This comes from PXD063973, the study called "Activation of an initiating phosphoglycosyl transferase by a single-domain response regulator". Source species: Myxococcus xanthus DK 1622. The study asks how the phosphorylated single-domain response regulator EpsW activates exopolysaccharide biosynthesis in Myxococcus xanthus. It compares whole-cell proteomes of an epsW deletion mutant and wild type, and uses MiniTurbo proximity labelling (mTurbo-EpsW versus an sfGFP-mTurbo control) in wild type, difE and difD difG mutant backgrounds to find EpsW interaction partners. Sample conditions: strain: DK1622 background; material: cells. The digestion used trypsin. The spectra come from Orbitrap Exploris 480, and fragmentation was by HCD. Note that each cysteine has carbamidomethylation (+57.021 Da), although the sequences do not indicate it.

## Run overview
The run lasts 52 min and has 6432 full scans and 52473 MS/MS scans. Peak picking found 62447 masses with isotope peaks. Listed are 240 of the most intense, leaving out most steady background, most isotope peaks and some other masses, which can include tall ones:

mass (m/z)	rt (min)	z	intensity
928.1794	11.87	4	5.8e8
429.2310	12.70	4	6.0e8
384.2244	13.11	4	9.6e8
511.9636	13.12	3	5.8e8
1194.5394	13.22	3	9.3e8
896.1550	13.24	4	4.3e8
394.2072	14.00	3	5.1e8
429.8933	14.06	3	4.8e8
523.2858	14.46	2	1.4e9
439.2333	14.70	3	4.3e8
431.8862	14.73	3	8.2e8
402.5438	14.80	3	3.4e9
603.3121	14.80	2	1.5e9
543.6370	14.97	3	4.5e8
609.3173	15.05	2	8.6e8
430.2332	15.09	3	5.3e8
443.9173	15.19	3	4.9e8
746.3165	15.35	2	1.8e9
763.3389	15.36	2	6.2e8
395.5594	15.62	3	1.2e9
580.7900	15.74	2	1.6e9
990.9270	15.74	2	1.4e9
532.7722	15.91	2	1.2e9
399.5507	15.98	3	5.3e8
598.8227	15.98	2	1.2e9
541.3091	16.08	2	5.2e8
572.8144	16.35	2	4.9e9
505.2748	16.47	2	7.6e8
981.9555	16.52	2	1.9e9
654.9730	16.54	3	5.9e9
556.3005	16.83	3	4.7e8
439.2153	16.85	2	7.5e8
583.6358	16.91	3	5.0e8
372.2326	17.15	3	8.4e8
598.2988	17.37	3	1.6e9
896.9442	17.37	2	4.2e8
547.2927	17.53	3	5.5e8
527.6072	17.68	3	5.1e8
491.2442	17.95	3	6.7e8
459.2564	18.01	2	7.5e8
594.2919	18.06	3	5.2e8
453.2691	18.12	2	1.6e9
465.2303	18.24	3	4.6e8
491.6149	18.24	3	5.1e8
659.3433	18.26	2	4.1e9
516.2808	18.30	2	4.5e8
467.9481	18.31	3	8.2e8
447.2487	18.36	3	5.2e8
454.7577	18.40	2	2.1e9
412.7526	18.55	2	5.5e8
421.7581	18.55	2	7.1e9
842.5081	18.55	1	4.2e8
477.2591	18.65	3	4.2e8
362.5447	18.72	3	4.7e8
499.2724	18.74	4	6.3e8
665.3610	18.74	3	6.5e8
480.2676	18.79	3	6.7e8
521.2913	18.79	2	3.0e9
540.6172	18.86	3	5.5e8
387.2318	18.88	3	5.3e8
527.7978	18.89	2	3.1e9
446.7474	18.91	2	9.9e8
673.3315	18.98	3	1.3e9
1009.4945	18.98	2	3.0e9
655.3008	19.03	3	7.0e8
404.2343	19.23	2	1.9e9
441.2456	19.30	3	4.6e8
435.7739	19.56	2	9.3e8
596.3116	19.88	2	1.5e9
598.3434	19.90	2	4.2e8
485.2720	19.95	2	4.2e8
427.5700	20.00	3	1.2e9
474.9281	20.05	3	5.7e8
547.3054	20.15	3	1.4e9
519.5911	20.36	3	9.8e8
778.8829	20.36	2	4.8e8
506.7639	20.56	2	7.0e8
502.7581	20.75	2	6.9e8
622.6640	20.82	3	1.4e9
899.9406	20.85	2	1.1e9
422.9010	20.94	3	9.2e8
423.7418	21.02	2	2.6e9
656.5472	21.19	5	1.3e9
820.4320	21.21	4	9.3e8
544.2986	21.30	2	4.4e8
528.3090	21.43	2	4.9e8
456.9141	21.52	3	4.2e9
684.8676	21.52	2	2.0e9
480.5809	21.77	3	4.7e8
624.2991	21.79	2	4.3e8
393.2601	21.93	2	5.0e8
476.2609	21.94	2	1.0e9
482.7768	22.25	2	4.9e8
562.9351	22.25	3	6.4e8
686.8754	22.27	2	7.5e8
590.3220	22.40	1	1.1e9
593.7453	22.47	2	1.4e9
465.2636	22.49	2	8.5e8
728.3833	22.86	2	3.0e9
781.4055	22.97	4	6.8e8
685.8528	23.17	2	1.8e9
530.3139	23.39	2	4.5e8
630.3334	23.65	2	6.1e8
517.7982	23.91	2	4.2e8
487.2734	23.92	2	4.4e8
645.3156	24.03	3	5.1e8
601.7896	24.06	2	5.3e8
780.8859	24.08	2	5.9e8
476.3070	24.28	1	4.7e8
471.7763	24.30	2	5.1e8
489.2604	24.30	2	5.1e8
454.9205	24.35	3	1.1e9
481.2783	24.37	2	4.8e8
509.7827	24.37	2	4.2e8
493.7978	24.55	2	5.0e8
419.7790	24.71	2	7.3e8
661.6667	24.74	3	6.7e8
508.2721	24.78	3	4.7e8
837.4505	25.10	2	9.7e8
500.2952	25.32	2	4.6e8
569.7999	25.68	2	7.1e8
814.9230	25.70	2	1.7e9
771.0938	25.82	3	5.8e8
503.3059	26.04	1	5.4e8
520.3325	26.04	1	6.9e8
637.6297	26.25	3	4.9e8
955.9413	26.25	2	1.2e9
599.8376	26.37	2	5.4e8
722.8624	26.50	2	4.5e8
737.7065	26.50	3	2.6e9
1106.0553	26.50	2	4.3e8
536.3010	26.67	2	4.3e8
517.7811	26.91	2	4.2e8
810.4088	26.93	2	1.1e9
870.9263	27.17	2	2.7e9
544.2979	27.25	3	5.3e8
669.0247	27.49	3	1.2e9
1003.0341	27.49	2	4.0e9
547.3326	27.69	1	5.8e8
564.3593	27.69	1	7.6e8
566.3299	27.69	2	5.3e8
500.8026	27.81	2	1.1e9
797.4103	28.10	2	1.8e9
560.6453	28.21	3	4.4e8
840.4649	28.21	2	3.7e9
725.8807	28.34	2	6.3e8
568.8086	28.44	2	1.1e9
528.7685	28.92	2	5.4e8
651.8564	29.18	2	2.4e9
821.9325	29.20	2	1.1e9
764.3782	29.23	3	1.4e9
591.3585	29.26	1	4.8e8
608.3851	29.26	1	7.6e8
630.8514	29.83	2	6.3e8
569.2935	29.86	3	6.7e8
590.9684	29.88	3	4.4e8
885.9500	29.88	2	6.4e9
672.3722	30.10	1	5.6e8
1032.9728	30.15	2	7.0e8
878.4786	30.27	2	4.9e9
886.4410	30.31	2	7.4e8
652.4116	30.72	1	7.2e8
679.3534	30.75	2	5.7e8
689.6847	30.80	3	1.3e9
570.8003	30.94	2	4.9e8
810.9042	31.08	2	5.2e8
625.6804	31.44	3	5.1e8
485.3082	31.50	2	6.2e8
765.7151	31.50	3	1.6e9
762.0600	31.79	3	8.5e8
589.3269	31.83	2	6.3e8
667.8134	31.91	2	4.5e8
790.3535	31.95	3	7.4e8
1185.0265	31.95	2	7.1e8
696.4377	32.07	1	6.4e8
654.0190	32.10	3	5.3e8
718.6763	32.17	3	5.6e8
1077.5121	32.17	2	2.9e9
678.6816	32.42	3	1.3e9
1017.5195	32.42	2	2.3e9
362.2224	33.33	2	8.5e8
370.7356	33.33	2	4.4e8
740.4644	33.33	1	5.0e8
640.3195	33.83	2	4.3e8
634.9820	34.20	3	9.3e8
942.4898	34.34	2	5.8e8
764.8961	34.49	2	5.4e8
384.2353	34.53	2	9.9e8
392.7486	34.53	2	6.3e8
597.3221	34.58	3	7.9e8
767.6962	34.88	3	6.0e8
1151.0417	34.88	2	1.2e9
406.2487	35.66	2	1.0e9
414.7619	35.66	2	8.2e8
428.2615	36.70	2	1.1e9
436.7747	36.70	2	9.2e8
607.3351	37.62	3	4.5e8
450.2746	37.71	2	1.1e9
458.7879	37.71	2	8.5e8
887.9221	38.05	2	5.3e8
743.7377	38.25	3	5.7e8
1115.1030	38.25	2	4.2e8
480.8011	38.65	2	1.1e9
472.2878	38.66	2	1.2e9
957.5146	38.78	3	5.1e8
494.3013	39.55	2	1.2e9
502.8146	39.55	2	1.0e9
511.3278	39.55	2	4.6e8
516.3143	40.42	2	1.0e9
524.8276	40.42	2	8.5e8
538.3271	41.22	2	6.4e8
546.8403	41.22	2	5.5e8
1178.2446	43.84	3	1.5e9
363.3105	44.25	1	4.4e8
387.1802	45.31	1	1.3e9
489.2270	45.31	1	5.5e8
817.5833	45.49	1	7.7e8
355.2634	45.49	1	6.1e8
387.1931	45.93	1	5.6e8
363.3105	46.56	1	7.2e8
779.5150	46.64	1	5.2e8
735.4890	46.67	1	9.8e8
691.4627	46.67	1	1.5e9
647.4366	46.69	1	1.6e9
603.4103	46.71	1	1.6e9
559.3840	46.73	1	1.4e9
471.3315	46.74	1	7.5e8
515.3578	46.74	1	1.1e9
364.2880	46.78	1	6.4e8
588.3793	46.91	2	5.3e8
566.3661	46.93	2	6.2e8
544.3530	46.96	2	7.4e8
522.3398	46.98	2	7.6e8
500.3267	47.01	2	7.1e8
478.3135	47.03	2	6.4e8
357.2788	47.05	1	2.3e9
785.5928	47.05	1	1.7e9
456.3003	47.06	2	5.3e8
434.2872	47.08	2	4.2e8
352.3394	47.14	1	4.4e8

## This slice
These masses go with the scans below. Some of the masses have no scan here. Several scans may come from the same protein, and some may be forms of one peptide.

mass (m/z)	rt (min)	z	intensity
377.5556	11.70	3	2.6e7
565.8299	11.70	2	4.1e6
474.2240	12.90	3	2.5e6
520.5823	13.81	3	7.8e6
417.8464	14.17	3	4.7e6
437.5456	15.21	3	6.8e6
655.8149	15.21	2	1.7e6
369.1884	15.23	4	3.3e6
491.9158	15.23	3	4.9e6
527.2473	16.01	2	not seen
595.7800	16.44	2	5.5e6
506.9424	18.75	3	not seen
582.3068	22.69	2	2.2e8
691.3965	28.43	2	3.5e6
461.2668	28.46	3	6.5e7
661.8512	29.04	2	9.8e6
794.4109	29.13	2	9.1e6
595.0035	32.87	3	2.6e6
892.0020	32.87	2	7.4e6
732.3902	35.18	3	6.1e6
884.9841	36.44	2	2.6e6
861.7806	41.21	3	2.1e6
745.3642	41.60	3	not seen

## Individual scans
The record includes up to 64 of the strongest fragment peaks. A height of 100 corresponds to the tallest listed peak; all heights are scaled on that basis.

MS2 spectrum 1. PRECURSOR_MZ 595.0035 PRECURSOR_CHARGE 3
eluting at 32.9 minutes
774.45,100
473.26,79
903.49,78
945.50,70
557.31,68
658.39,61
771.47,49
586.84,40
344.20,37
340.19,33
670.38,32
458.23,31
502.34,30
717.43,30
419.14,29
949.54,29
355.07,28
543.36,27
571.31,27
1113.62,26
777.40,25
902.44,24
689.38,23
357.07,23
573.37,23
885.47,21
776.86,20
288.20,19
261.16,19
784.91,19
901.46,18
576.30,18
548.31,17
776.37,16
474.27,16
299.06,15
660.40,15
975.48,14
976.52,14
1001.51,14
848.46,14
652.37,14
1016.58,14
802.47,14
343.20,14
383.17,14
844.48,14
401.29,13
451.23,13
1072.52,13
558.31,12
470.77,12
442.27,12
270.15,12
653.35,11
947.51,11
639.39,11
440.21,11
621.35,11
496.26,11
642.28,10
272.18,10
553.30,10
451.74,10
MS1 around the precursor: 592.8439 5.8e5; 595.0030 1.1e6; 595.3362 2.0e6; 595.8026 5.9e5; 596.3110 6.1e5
Ions assigned: y2 288.20 | int PLE 340.19 | int TQL 343.20 | y3 401.29 | b4-H2O 440.21 | int TQLV 442.27 | b4 458.23 | y4 502.34 | y11-H2O²⁺ 548.31 | b5-H2O 553.30 | y11²⁺ 557.31 | b5 571.31 | y5 573.37 | b6-H2O 652.37 | b6-NH3 653.35 | y6 660.40 | b6 670.38 | y7 717.43 | y8 774.45 | y9-H2O 885.47 | y9 903.49 | y10 1016.58 | y11 1113.62
Peptide: LDTQLVPLEGGSATLLR - 99%
Protein: Serine/threonine protein kinase (MXAN_5696, Q1D0I9)

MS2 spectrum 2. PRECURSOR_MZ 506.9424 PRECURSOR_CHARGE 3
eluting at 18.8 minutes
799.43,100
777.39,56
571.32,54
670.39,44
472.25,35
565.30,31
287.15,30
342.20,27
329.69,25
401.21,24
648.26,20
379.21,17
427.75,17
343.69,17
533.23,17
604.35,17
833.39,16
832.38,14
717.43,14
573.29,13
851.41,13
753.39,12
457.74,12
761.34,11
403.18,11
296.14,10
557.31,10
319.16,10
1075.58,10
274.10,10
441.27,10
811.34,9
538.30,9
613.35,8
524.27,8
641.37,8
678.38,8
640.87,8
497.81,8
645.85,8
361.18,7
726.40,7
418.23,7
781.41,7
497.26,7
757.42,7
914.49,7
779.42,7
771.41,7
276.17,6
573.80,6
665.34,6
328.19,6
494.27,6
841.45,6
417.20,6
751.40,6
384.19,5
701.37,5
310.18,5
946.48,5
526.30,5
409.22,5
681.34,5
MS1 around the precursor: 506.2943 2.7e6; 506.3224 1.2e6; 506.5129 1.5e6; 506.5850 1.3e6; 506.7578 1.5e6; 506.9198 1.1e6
Ions assigned: y3 319.16 | y4 418.23 | b5-NH3 524.27 | y11²⁺ 538.30 | y5 565.30 | y13²⁺ 645.85 | y6 678.38 | y14-H2O²⁺ 701.37 | y7 779.42 | b9 841.45 | y11 1075.58
Peptide: VESKPAGATIFVDGK - 90%
Protein: Serine/threonine protein kinase (MXAN_5696, Q1D0I9)
Further peaks fit a co-eluting peptide: HGAHLGIALDGDADR/3 at m/z 506.58, with y3 361.18 | y5 533.23 | b6 573.29 | y6 648.26 | y7 761.34 | y8 832.38

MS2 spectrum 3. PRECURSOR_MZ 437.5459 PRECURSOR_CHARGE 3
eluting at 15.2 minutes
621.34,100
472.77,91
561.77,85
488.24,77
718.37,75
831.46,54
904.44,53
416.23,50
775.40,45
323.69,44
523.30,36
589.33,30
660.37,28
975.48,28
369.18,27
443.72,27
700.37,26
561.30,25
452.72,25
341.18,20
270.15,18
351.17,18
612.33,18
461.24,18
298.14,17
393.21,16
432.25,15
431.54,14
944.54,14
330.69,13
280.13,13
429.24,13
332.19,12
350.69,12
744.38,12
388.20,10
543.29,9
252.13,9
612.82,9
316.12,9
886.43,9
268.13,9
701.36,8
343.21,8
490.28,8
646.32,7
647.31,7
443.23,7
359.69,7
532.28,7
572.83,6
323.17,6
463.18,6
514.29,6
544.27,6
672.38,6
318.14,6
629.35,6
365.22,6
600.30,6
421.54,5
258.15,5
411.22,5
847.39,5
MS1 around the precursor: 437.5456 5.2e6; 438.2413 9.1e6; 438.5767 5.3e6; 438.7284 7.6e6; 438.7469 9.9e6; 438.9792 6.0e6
Ions assigned: y2-H2O 258.15 | int AED 316.12 | b3-H2O 318.14 | y5²⁺ 330.69 | y6²⁺ 388.20 | prec-H2O³⁺ 431.54 | y3 432.25 | y7-H2O²⁺ 443.72 | y7²⁺ 452.72 | int FAED 463.18 | y8²⁺ 488.24 | y4-H2O 543.29 | y4-NH3 544.27 | y4 561.30 | y9²⁺ 561.77 | y5 660.37 | y6 775.40 | y7-H2O 886.43 | y7 904.44 | y8 975.48
Peptide: STFAEDVEREK - 99%
Protein: Serine/threonine protein kinase (MXAN_5696, Q1D0I9)

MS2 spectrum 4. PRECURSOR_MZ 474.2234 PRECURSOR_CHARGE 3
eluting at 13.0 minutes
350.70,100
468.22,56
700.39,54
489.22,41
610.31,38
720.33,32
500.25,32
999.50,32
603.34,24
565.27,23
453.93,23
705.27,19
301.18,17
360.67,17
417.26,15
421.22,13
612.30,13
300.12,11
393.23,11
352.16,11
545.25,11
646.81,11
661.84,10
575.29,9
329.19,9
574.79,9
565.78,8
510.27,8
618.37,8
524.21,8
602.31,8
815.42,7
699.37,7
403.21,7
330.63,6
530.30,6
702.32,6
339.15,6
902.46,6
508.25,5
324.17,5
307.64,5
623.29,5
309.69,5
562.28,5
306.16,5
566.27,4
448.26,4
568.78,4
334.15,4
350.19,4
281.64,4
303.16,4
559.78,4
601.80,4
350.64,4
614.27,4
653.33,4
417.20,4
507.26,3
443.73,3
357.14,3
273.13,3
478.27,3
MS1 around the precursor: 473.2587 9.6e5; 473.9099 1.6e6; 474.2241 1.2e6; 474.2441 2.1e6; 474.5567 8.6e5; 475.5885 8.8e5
Ions assigned: b4-NH3²⁺ 273.13 | b4²⁺ 281.64 | y3 329.19 | y6²⁺ 350.19 | prec-H2O³⁺ 468.22 | y4 489.22 | y8²⁺ 508.25 | b4-NH3 545.25 | b4 562.28 | y9²⁺ 565.27 | y5 602.31 | y10²⁺ 646.81 | y6 699.37 | b5-NH3 705.27
Peptide: QYNRCPLCGRP - 99%
Protein: Small ribosomal subunit protein uS14B (rpsZ, Q1D762)

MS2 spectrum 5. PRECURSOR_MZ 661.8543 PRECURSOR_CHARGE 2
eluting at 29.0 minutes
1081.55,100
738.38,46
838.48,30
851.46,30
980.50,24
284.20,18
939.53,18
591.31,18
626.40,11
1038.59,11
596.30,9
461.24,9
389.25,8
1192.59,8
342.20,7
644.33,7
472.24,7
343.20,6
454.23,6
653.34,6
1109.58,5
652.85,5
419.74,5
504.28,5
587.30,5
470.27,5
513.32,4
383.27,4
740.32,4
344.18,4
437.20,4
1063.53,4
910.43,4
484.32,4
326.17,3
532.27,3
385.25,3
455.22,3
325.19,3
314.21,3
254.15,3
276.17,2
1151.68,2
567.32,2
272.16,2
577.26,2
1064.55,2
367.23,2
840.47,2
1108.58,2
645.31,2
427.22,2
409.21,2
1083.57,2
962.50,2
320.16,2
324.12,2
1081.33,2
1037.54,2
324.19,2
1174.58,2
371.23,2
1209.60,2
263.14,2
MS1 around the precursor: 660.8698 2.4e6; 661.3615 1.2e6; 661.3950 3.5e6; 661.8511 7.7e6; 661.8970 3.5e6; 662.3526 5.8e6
Ions assigned: y2 276.17 | b3-H2O 325.19 | b3-NH3 326.17 | b3 343.20 | int TEI 344.18 | y3 389.25 | b4-H2O 454.23 | b4-NH3 455.22 | b4 472.24 | y4 504.28 | y9-H2O²⁺ 532.27 | y5 591.31 | y10-H2O²⁺ 596.30 | prec-H2O²⁺ 652.85 | prec-NH3²⁺ 653.34 | y6 738.38 | y7 851.46 | y8-H2O 962.50 | y8 980.50 | y9-H2O 1063.53 | y9 1081.55 | y10-NH3 1192.59 | y10 1209.60
Peptide: LQTEIFSDLTR - 99%
Protein: Acetyl-coenzyme A carboxylase carboxyl transferase subunit alpha (accA, Q1D555)
Further peaks fit a co-eluting peptide: AVIVTPDLPLQR/2 at m/z 661.40, with b3 284.20 | b4 383.27 | b5 484.32 | y4 513.32 | y5 626.40 | y7 838.48 | y8 939.53 | y9 1038.59 | y10 1151.68

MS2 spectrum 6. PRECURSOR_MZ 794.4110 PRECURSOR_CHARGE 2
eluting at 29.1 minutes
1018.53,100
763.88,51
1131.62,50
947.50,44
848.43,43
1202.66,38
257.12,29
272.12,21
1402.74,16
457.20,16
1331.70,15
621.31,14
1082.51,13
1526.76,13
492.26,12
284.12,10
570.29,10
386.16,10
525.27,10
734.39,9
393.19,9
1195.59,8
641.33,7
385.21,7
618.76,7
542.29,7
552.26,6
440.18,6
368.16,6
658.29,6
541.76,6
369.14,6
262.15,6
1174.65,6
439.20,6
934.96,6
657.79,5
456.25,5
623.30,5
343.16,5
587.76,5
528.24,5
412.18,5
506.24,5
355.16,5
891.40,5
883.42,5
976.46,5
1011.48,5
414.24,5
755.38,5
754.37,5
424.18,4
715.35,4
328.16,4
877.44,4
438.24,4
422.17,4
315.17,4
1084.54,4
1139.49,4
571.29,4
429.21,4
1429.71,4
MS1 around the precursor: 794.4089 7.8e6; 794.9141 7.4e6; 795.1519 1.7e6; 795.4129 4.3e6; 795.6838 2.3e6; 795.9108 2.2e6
Ions assigned: b3 257.12 | y2 262.15 | int AEA 272.12 | b4-H2O 368.16 | b4-NH3 369.14 | int AEAI 385.21 | b4 386.16 | y3 393.19 | a5 429.21 | b5-H2O 439.20 | b5-NH3 440.18 | int VNLE 456.25 | b5 457.20 | y4 492.26 | a6 542.29 | b6 570.29 | y5 621.31 | b7 641.33 | y6 734.39 | y7 848.43 | y8 947.50 | y9 1018.53 | y10 1131.62 | y11 1202.66 | y12 1331.70 | y13 1402.74
Peptide: GQAEAIAVNLEVMSR - 99%
Protein: Acetyl-coenzyme A carboxylase carboxyl transferase subunit alpha (accA, Q1D555)
Further peaks fit a co-eluting peptide: KPAENVDEQALIDAGVPPDKIGTFTMYEK/4 at m/z 794.91, with b7 754.37 | b8 883.42 | b9 1011.48 | b10 1082.51 | b11 1195.59 | y12 1429.71 | y13 1526.76

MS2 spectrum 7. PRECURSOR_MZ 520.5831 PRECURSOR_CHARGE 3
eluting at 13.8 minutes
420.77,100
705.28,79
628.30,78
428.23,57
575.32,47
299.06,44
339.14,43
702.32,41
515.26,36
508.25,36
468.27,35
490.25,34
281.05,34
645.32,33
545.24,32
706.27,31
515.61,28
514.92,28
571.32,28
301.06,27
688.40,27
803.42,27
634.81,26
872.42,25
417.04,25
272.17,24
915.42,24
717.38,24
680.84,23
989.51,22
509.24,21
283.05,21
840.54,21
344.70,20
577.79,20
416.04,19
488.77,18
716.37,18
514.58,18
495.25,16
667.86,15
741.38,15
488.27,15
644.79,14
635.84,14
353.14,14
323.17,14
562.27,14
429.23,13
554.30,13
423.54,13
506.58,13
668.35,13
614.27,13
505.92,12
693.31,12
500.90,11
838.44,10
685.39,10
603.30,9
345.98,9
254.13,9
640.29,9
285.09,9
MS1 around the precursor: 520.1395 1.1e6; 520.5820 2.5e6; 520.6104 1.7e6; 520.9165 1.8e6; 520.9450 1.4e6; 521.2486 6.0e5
Ions assigned: y2 272.17 | y5²⁺ 323.17 | b5²⁺ 353.14 | y7²⁺ 428.23 | y4-NH3 468.27 | y8²⁺ 508.25 | prec-H2O³⁺ 514.58 | prec-H2O³⁺ isotope 514.92 | prec-H2O³⁺ 2nd isotope 515.26 | b4 545.24 | y9-NH3²⁺ 577.79 | y5-NH3 628.30 | y10-NH3²⁺ 634.81 | b10²⁺ 644.79 | y5 645.32 | b11²⁺ 693.31 | b5 705.28 | y6-NH3 741.38 | y7-NH3 838.44 | b7 915.42
Peptide: [Gln->pyro-Glu]-QYNRCPLCGRPR - 90%
Protein: Small ribosomal subunit protein uS14B (rpsZ, Q1D762)
Further peaks fit a co-eluting peptide: KAAQTAWDLGQKDK/3 at m/z 520.61, with b6 571.32 | y5 575.32 | y6 688.40 | y7 803.42 | b8 872.42

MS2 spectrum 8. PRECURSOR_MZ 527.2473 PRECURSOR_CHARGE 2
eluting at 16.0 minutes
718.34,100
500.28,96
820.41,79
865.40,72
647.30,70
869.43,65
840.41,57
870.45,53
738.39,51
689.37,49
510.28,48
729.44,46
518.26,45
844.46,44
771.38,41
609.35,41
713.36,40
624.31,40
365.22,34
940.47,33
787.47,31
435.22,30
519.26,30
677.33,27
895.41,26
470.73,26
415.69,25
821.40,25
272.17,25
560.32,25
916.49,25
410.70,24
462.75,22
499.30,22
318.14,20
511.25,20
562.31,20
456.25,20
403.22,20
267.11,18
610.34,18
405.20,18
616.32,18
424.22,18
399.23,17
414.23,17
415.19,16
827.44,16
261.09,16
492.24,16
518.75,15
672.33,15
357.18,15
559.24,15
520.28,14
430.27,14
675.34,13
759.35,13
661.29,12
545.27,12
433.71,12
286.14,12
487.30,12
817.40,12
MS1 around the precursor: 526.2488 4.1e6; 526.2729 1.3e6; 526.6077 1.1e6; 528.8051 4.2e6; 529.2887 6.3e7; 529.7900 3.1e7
Relative to scan 3, this peptide measures about 257.14 Da lighter. Moved by the same mass: that scan's y6 to 518.26 (y4 here), y7 to 647.30 (y5 here), y8 to 718.34 (y6 here).
Ions assigned: b3-H2O 318.14 | y4 518.26 | y5 647.30 | y6 718.34 | y7 865.40
Peptide: STFAEDVER - 99%
Protein: Serine/threonine protein kinase (MXAN_5696, Q1D0I9)

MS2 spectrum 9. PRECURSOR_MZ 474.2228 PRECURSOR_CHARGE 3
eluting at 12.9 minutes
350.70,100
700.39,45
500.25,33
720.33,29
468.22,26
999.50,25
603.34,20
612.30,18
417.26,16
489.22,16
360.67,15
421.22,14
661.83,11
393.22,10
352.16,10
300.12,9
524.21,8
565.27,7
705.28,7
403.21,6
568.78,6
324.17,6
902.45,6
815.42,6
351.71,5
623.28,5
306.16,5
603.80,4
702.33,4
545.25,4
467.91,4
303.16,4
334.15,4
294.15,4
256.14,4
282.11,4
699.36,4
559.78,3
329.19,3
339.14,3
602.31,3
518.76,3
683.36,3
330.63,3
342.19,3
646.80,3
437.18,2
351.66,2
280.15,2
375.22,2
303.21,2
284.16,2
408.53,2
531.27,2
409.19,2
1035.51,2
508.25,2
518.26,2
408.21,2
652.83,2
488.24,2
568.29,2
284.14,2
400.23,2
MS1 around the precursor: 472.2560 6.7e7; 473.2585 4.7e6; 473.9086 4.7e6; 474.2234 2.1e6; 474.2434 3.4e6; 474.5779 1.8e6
Same precursor as scan 4 and at about the same time. Shared peaks include scan 4's y3, y4, y5, y6, y8²⁺, y9²⁺ and y10²⁺.
Ions assigned: y3 329.19 | prec-H2O³⁺ 468.22 | y4 489.22 | y8²⁺ 508.25 | b4-NH3 545.25 | y9²⁺ 565.27 | y5 602.31 | y10²⁺ 646.80 | y6 699.36 | b5-NH3 705.28
Peptide: QYNRCPLCGRP - 90%
Protein: Small ribosomal subunit protein uS14B (rpsZ, Q1D762)

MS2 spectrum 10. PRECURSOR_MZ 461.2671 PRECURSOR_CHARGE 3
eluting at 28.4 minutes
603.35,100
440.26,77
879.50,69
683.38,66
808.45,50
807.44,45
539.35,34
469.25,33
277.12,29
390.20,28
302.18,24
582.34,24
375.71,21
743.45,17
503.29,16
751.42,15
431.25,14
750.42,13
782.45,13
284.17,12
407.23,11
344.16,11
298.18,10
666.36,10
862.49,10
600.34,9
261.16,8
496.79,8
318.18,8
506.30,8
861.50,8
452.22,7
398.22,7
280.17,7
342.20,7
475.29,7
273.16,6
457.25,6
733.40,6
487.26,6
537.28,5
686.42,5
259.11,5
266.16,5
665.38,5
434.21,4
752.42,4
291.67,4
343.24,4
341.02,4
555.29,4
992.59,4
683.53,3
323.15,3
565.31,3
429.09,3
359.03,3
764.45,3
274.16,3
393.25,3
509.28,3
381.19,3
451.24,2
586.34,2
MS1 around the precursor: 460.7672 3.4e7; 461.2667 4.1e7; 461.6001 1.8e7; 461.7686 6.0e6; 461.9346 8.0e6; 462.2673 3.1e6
Ions assigned: y5-H2O²⁺ 291.67 | a3 298.18 | y3 390.20 | y4-H2O 469.25 | y4 487.26 | y5-H2O 582.34 | y5 600.34 | b7-H2O 764.45 | b7 782.45 | b9 992.59
Peptide: IDPLMVLLPTNR - 90%
Protein: Galactose oxidase (BHS09_31355, A0AAE6KVF7)

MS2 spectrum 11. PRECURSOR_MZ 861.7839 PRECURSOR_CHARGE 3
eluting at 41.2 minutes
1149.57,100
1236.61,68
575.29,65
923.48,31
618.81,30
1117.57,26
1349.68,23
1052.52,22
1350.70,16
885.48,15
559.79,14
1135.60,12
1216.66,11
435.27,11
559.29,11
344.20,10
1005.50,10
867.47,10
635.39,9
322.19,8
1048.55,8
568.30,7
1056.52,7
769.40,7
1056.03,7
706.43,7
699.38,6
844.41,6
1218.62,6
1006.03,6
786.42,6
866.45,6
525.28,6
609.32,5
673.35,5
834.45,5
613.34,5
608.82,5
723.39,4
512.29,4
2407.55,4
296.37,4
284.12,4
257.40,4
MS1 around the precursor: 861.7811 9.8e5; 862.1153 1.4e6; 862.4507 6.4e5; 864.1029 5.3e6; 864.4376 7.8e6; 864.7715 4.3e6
Ions assigned: int PEG 284.12 | y2 322.19 | b3 344.20 | y3 435.27 | y10²⁺ 575.29 | y11²⁺ 618.81 | y5 635.39 | b6 699.38 | y6 706.43 | b7-NH3 769.40 | b7 786.42 | y7 866.45 | b8-H2O 867.47 | b8 885.48 | y8 923.48 | b9 1048.55 | y9 1052.52 | b10-H2O 1117.57 | b10 1135.60 | y10 1149.57 | b11-H2O 1216.66 | y11 1236.61 | y12 1349.68
Peptide: VLMLQNSVYSVISPEGCASILFR - 99%
Protein: Acetyl-coenzyme A carboxylase carboxyl transferase subunit alpha (accA, Q1D555)

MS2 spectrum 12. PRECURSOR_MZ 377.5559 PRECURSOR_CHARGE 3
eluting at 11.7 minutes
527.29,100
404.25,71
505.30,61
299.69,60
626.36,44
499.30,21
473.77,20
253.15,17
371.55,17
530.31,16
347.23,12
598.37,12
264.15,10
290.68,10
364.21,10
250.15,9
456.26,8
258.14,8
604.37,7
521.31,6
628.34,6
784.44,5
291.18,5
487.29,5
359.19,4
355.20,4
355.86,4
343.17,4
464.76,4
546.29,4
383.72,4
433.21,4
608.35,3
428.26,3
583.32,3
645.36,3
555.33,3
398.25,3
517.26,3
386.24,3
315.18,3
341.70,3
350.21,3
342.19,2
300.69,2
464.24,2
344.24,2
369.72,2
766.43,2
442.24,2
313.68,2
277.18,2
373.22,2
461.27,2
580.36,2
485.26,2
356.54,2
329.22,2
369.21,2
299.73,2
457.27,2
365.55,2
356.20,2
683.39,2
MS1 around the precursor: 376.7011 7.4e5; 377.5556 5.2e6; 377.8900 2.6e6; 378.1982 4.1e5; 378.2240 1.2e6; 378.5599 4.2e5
Ions assigned: y5²⁺ 253.15 | int VTG 258.14 | b5²⁺ 264.15 | b6²⁺ 313.68 | y3-H2O 329.22 | int RGE 343.17 | y3 347.23 | b7-H2O²⁺ 355.20 | int TGVT 359.19 | b7²⁺ 364.21 | prec-H2O³⁺ 371.55 | b8-H2O²⁺ 383.72 | y4-H2O 386.24 | b4 398.25 | y4 404.25 | int RGEV 442.24 | int LRGE 456.26 | y9-H2O²⁺ 464.76 | y9²⁺ 473.77 | y5-H2O 487.29 | a5 499.30 | y5 505.30 | y10-H2O²⁺ 521.31 | b5 527.29 | y10²⁺ 530.31 | a6 598.37 | y6 604.37 | b6-H2O 608.35 | b6 626.36 | b8 784.44
Peptide: ALRGEVTGVTK - 99%
Protein: Small ribosomal subunit protein uS14B (rpsZ, Q1D762)

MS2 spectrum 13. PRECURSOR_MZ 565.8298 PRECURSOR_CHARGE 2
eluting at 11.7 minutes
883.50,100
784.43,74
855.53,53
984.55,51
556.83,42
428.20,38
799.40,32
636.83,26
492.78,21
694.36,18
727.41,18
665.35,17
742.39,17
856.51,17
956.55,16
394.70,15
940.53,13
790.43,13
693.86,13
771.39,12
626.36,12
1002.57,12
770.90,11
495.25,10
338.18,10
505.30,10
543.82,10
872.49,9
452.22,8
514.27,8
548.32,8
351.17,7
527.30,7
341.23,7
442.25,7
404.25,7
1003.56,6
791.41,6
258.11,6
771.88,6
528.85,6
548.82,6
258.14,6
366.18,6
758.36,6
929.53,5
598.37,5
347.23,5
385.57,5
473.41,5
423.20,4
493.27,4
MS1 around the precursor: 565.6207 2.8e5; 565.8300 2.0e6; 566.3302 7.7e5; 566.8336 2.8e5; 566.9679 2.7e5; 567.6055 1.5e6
Same neutral mass as scan 12, in a different charge state and at about the same time. Shared peaks include that scan's b5, b6, b8, y3, y4 and y5.
Ions assigned: int VTG 258.14 | b3 341.23 | y3 347.23 | y4 404.25 | b9²⁺ 442.25 | b10²⁺ 492.78 | y5 505.30 | b5 527.30 | prec-H2O²⁺ 556.83 | a6 598.37 | b6 626.36 | b7 727.41 | b8 784.43 | y8 790.43 | b9 883.50 | a10 956.55 | b10 984.55
Peptide: ALRGEVTGVTK - 99%
Protein: Small ribosomal subunit protein uS14B (rpsZ, Q1D762)

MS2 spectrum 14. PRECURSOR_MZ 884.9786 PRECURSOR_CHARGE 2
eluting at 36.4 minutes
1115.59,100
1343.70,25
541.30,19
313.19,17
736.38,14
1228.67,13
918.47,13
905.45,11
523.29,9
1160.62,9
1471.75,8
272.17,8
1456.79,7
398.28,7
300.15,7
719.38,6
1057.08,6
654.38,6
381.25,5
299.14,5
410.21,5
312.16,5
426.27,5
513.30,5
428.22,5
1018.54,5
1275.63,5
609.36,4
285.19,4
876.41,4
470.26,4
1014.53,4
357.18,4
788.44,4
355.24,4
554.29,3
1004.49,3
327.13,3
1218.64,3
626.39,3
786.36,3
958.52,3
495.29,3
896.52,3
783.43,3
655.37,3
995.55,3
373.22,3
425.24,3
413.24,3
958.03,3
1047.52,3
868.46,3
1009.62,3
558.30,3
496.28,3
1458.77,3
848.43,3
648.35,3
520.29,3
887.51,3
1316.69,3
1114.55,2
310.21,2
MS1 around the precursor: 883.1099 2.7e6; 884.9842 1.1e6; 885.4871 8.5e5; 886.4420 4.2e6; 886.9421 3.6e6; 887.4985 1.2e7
Ions assigned: y2 272.17 | a4 285.19 | b4 313.19 | int GLAL 355.24 | y3 373.22 | int LPLG 381.25 | a5 398.28 | int LALD 413.24 | b5 426.27 | a6 513.30 | y4 520.29 | b6-H2O 523.29 | b6 541.30 | y10²⁺ 558.30 | a7 626.39 | y5 648.35 | b7 654.38 | y6 719.38 | y7 848.43 | y8 905.45 | y9 1018.54 | y10 1115.59 | y11 1228.67 | y12 1343.70 | y13 1456.79
Peptide: AGLALDLPLGEAQFTPR - 90%
Protein: Penicillin acylase family protein (MXAN_2906, Q1D8A6)
Further peaks fit a co-eluting peptide: EAVPVDLEPLGNDQFK/2 at m/z 885.95, with b3 300.15 | b5 496.28 | y8 918.47 | y9 1047.52 | y11 1275.63 | y13 1471.75

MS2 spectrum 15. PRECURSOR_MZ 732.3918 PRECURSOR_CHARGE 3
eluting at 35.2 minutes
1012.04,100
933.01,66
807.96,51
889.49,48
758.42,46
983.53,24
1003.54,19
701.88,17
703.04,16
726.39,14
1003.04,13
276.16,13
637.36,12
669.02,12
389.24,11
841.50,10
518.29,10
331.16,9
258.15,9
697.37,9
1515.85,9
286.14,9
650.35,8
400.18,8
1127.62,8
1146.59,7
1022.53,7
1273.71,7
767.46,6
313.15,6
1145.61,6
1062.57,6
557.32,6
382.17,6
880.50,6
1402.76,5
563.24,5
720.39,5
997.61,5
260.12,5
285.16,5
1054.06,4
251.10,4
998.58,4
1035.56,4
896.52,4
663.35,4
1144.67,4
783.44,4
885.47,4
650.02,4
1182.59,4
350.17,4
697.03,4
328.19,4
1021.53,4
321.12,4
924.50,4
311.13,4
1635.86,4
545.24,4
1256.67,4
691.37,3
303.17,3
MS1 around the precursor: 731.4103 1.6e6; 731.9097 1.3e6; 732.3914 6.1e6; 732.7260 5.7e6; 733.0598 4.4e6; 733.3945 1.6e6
Ions assigned: int SY 251.10 | y2-H2O 258.15 | int TGT 260.12 | y2 276.16 | a4 303.17 | b4-H2O 313.15 | b4 331.16 | int SYV 350.17 | y3 389.24 | b5-H2O 400.18 | y4 518.29 | b6-H2O 563.24 | y10²⁺ 637.36 | y11²⁺ 701.88 | prec-H2O³⁺ 726.39 | y12²⁺ 758.42 | y13²⁺ 807.96 | y7 841.50 | y14²⁺ 889.49 | y15-NH3²⁺ 924.50 | y15²⁺ 933.01 | y16²⁺ 983.53 | y17-H2O²⁺ 1003.04 | y17-NH3²⁺ 1003.54 | y17²⁺ 1012.04 | y18-NH3²⁺ 1054.06 | y18²⁺ 1062.57 | y10 1273.71 | y11 1402.76 | y12 1515.85
Peptide: ATGTSYVLEFERPLIELEK - 99%
Protein: Acetyl-coenzyme A carboxylase carboxyl transferase subunit alpha (accA, Q1D555)

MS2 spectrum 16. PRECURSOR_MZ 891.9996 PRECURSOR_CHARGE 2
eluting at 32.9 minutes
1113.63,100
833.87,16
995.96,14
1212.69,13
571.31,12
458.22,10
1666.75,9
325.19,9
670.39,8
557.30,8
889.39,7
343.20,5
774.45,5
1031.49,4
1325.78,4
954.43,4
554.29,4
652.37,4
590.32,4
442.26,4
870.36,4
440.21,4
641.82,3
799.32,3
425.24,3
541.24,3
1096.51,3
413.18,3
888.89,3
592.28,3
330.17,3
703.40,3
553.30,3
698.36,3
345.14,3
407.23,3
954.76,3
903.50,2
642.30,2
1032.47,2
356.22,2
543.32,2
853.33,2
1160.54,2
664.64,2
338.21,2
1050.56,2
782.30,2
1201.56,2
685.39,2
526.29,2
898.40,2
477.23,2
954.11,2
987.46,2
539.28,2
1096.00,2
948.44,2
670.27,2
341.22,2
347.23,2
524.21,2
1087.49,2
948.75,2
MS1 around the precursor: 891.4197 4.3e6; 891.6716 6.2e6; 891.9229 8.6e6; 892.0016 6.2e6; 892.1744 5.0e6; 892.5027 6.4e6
Same neutral mass as scan 1, in a different charge state and at about the same time. The peaks in common include that scan's b4, b5, y8, y9 and y11.
Ions assigned: int TQL-H2O 325.19 | int QLV 341.22 | int TQL 343.20 | int DTQ 345.14 | b4-H2O 440.21 | int TQLV 442.26 | b4 458.22 | a5 543.32 | b5-H2O 553.30 | b5 571.31 | b6-H2O 652.37 | y8 774.45 | y9 903.50 | y11 1113.63 | y12 1212.69 | y13 1325.78
Peptide: LDTQLVPLEGGSATLLR - 90%
Protein: Serine/threonine protein kinase (MXAN_5696, Q1D0I9)
Further peaks fit a co-eluting peptide: ELLSFLPSNNQEEAPVQPCEDDAFRAEESLK/4 at m/z 891.42, with b3 356.22 | b5 590.32 | b6 703.40 | y9 1050.56 | y14 1666.75

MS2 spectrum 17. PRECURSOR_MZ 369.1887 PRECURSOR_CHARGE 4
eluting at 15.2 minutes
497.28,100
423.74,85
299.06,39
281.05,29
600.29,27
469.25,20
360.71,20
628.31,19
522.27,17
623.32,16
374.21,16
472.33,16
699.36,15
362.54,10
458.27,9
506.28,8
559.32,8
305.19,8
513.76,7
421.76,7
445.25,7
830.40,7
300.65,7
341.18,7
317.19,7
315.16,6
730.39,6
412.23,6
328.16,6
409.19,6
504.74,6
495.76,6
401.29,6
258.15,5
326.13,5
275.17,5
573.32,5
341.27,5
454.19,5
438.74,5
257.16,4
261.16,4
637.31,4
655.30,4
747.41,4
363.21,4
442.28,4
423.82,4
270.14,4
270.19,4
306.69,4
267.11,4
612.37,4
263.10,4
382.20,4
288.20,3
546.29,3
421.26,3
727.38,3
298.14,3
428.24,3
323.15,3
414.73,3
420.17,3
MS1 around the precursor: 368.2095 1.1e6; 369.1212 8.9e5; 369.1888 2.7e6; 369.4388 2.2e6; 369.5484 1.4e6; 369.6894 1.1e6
Ions assigned: y2-H2O 257.16 | y2-NH3 258.15 | b2 263.10 | y2 275.17 | y5²⁺ 300.65 | y3 412.23 | y4 469.25 | y9²⁺ 513.76 | y5 600.29 | y6 699.36 | y7 830.40
Peptide: FDGKPVMVMGHQK - 99%
Protein: Acetyl-coenzyme A carboxylase carboxyl transferase subunit alpha (accA, Q1D555)

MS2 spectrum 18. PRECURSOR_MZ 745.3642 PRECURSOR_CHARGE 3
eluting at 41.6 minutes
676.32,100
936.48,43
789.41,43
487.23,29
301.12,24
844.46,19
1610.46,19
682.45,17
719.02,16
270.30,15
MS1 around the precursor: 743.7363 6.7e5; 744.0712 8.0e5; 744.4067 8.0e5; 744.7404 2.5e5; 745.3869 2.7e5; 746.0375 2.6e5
Ions assigned: b3 301.12 | y6 676.32 | y7 789.41 | y8 936.48
Peptide: DANLENDTLLAQFLGMNQAR - 60%
Protein: Penicillin acylase family protein (MXAN_2906, Q1D8A6), if the peptide is right

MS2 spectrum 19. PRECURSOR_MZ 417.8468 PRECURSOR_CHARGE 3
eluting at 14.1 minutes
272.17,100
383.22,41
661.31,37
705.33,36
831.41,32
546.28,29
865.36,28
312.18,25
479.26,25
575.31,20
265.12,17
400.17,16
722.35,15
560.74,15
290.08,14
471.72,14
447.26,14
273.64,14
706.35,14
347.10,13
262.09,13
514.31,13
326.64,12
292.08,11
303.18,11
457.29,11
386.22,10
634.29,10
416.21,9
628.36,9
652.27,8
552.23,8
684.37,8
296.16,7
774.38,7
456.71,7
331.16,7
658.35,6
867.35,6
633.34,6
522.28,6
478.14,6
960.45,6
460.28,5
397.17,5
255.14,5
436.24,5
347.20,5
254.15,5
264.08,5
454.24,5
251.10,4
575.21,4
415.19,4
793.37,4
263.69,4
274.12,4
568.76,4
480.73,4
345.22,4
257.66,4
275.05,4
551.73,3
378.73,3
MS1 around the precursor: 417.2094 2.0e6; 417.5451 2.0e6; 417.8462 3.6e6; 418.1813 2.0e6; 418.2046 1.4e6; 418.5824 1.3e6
Ions assigned: a2 264.08 | y4²⁺ 273.64 | b2 292.08 | y2 312.18 | y5²⁺ 331.16 | int CEG 347.10 | y3 383.22 | y7²⁺ 416.21 | y8-H2O²⁺ 471.72 | b4 478.14 | y8²⁺ 480.73 | y4 546.28 | y9-H2O²⁺ 551.73 | y9-NH3²⁺ 552.23 | y9²⁺ 560.74 | y5 661.31 | y6 774.38 | y7 831.41 | y8 960.45
Peptide: MCEGLDYAHR - 99%
Protein: Serine/threonine protein kinase (MXAN_5696, Q1D0I9)

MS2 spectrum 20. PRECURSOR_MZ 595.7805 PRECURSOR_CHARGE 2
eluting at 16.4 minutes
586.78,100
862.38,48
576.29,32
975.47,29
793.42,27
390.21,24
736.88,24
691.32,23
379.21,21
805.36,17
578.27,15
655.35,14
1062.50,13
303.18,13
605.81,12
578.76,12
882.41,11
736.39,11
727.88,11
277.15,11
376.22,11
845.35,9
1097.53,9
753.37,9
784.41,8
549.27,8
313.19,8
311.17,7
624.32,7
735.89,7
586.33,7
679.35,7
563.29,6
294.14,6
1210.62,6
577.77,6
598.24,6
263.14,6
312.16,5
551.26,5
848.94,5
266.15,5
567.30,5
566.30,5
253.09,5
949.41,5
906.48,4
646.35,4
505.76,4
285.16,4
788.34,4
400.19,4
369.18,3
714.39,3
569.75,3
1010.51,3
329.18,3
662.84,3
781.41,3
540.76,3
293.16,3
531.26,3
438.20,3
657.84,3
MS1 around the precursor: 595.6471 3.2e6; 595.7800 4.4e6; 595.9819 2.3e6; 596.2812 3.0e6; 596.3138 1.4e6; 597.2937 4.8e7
Ions assigned: int LGN 285.16 | y3 303.18 | b3-H2O 311.17 | b3-NH3 312.16 | b3 329.18 | b4-NH3 369.18 | y4 390.21 | y5 576.29 | prec-H2O²⁺ 586.78 | y6 691.32 | y7-NH3 788.34 | y7 805.36 | y8-NH3 845.35 | y8 862.38 | y9 975.47 | y10 1062.50
Peptide: QSLGNDWSGAR - 99%
Protein: Lipoprotein (MXAN_6227, Q1CZ15)

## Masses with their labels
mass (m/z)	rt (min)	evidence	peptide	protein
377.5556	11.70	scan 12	ALRGEVTGVTK	rpsZ
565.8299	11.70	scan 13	ALRGEVTGVTK	rpsZ
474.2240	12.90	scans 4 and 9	QYNRCPLCGRP	rpsZ
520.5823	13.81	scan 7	[Gln->pyro-Glu]-QYNRCPLCGRPR	rpsZ
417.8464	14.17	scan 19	MCEGLDYAHR	Serine/threonine protein kinase (Q1D0I9)
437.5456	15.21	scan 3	STFAEDVEREK	Serine/threonine protein kinase (Q1D0I9)
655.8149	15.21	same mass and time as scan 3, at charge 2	STFAEDVEREK	Serine/threonine protein kinase (Q1D0I9)
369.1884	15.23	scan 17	FDGKPVMVMGHQK	accA
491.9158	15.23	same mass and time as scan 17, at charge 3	FDGKPVMVMGHQK	accA
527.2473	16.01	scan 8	STFAEDVER	Serine/threonine protein kinase (Q1D0I9)
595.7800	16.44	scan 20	QSLGNDWSGAR	Lipoprotein (Q1CZ15)
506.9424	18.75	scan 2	VESKPAGATIFVDGK	Serine/threonine protein kinase (Q1D0I9)
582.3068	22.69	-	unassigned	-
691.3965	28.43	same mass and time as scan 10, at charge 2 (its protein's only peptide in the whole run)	IDPLMVLLPTNR	Galactose oxidase (A0AAE6KVF7) (rests on one peptide)
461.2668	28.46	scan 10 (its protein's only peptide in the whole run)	IDPLMVLLPTNR	Galactose oxidase (A0AAE6KVF7) (rests on one peptide)
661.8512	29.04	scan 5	LQTEIFSDLTR	accA
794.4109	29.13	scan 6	GQAEAIAVNLEVMSR	accA
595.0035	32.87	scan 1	LDTQLVPLEGGSATLLR	Serine/threonine protein kinase (Q1D0I9)
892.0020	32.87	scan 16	LDTQLVPLEGGSATLLR	Serine/threonine protein kinase (Q1D0I9)
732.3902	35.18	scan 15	ATGTSYVLEFERPLIELEK	accA
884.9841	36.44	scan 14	AGLALDLPLGEAQFTPR	Penicillin acylase family protein (Q1D8A6)
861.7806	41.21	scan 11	VLMLQNSVYSVISPEGCASILFR	accA
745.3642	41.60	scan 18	DANLENDTLLAQFLGMNQAR (uncertain)	Penicillin acylase family protein (Q1D8A6), if the peptide is right

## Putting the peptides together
- Scans 1, 2, 3, 8, 16 and 19: 5 peptides of Serine/threonine protein kinase (MXAN_5696, Q1D0I9). These scans cover residues 130-139, 309-319, 628-644 and 770-784 of its 840 residues.
- Scans 4, 7, 9, 12 and 13: 3 peptides of Small ribosomal subunit protein uS14B (rpsZ, Q1D762). These scans cover residues 20-31 and 48-58 of its 61 residues.
- Scans 5, 6, 11, 15 and 17: 5 peptides of Acetyl-coenzyme A carboxylase carboxyl transferase subunit alpha (accA, Q1D555). These scans cover residues 2-20, 50-60, 108-120, 176-190 and 217-239 of its 322 residues.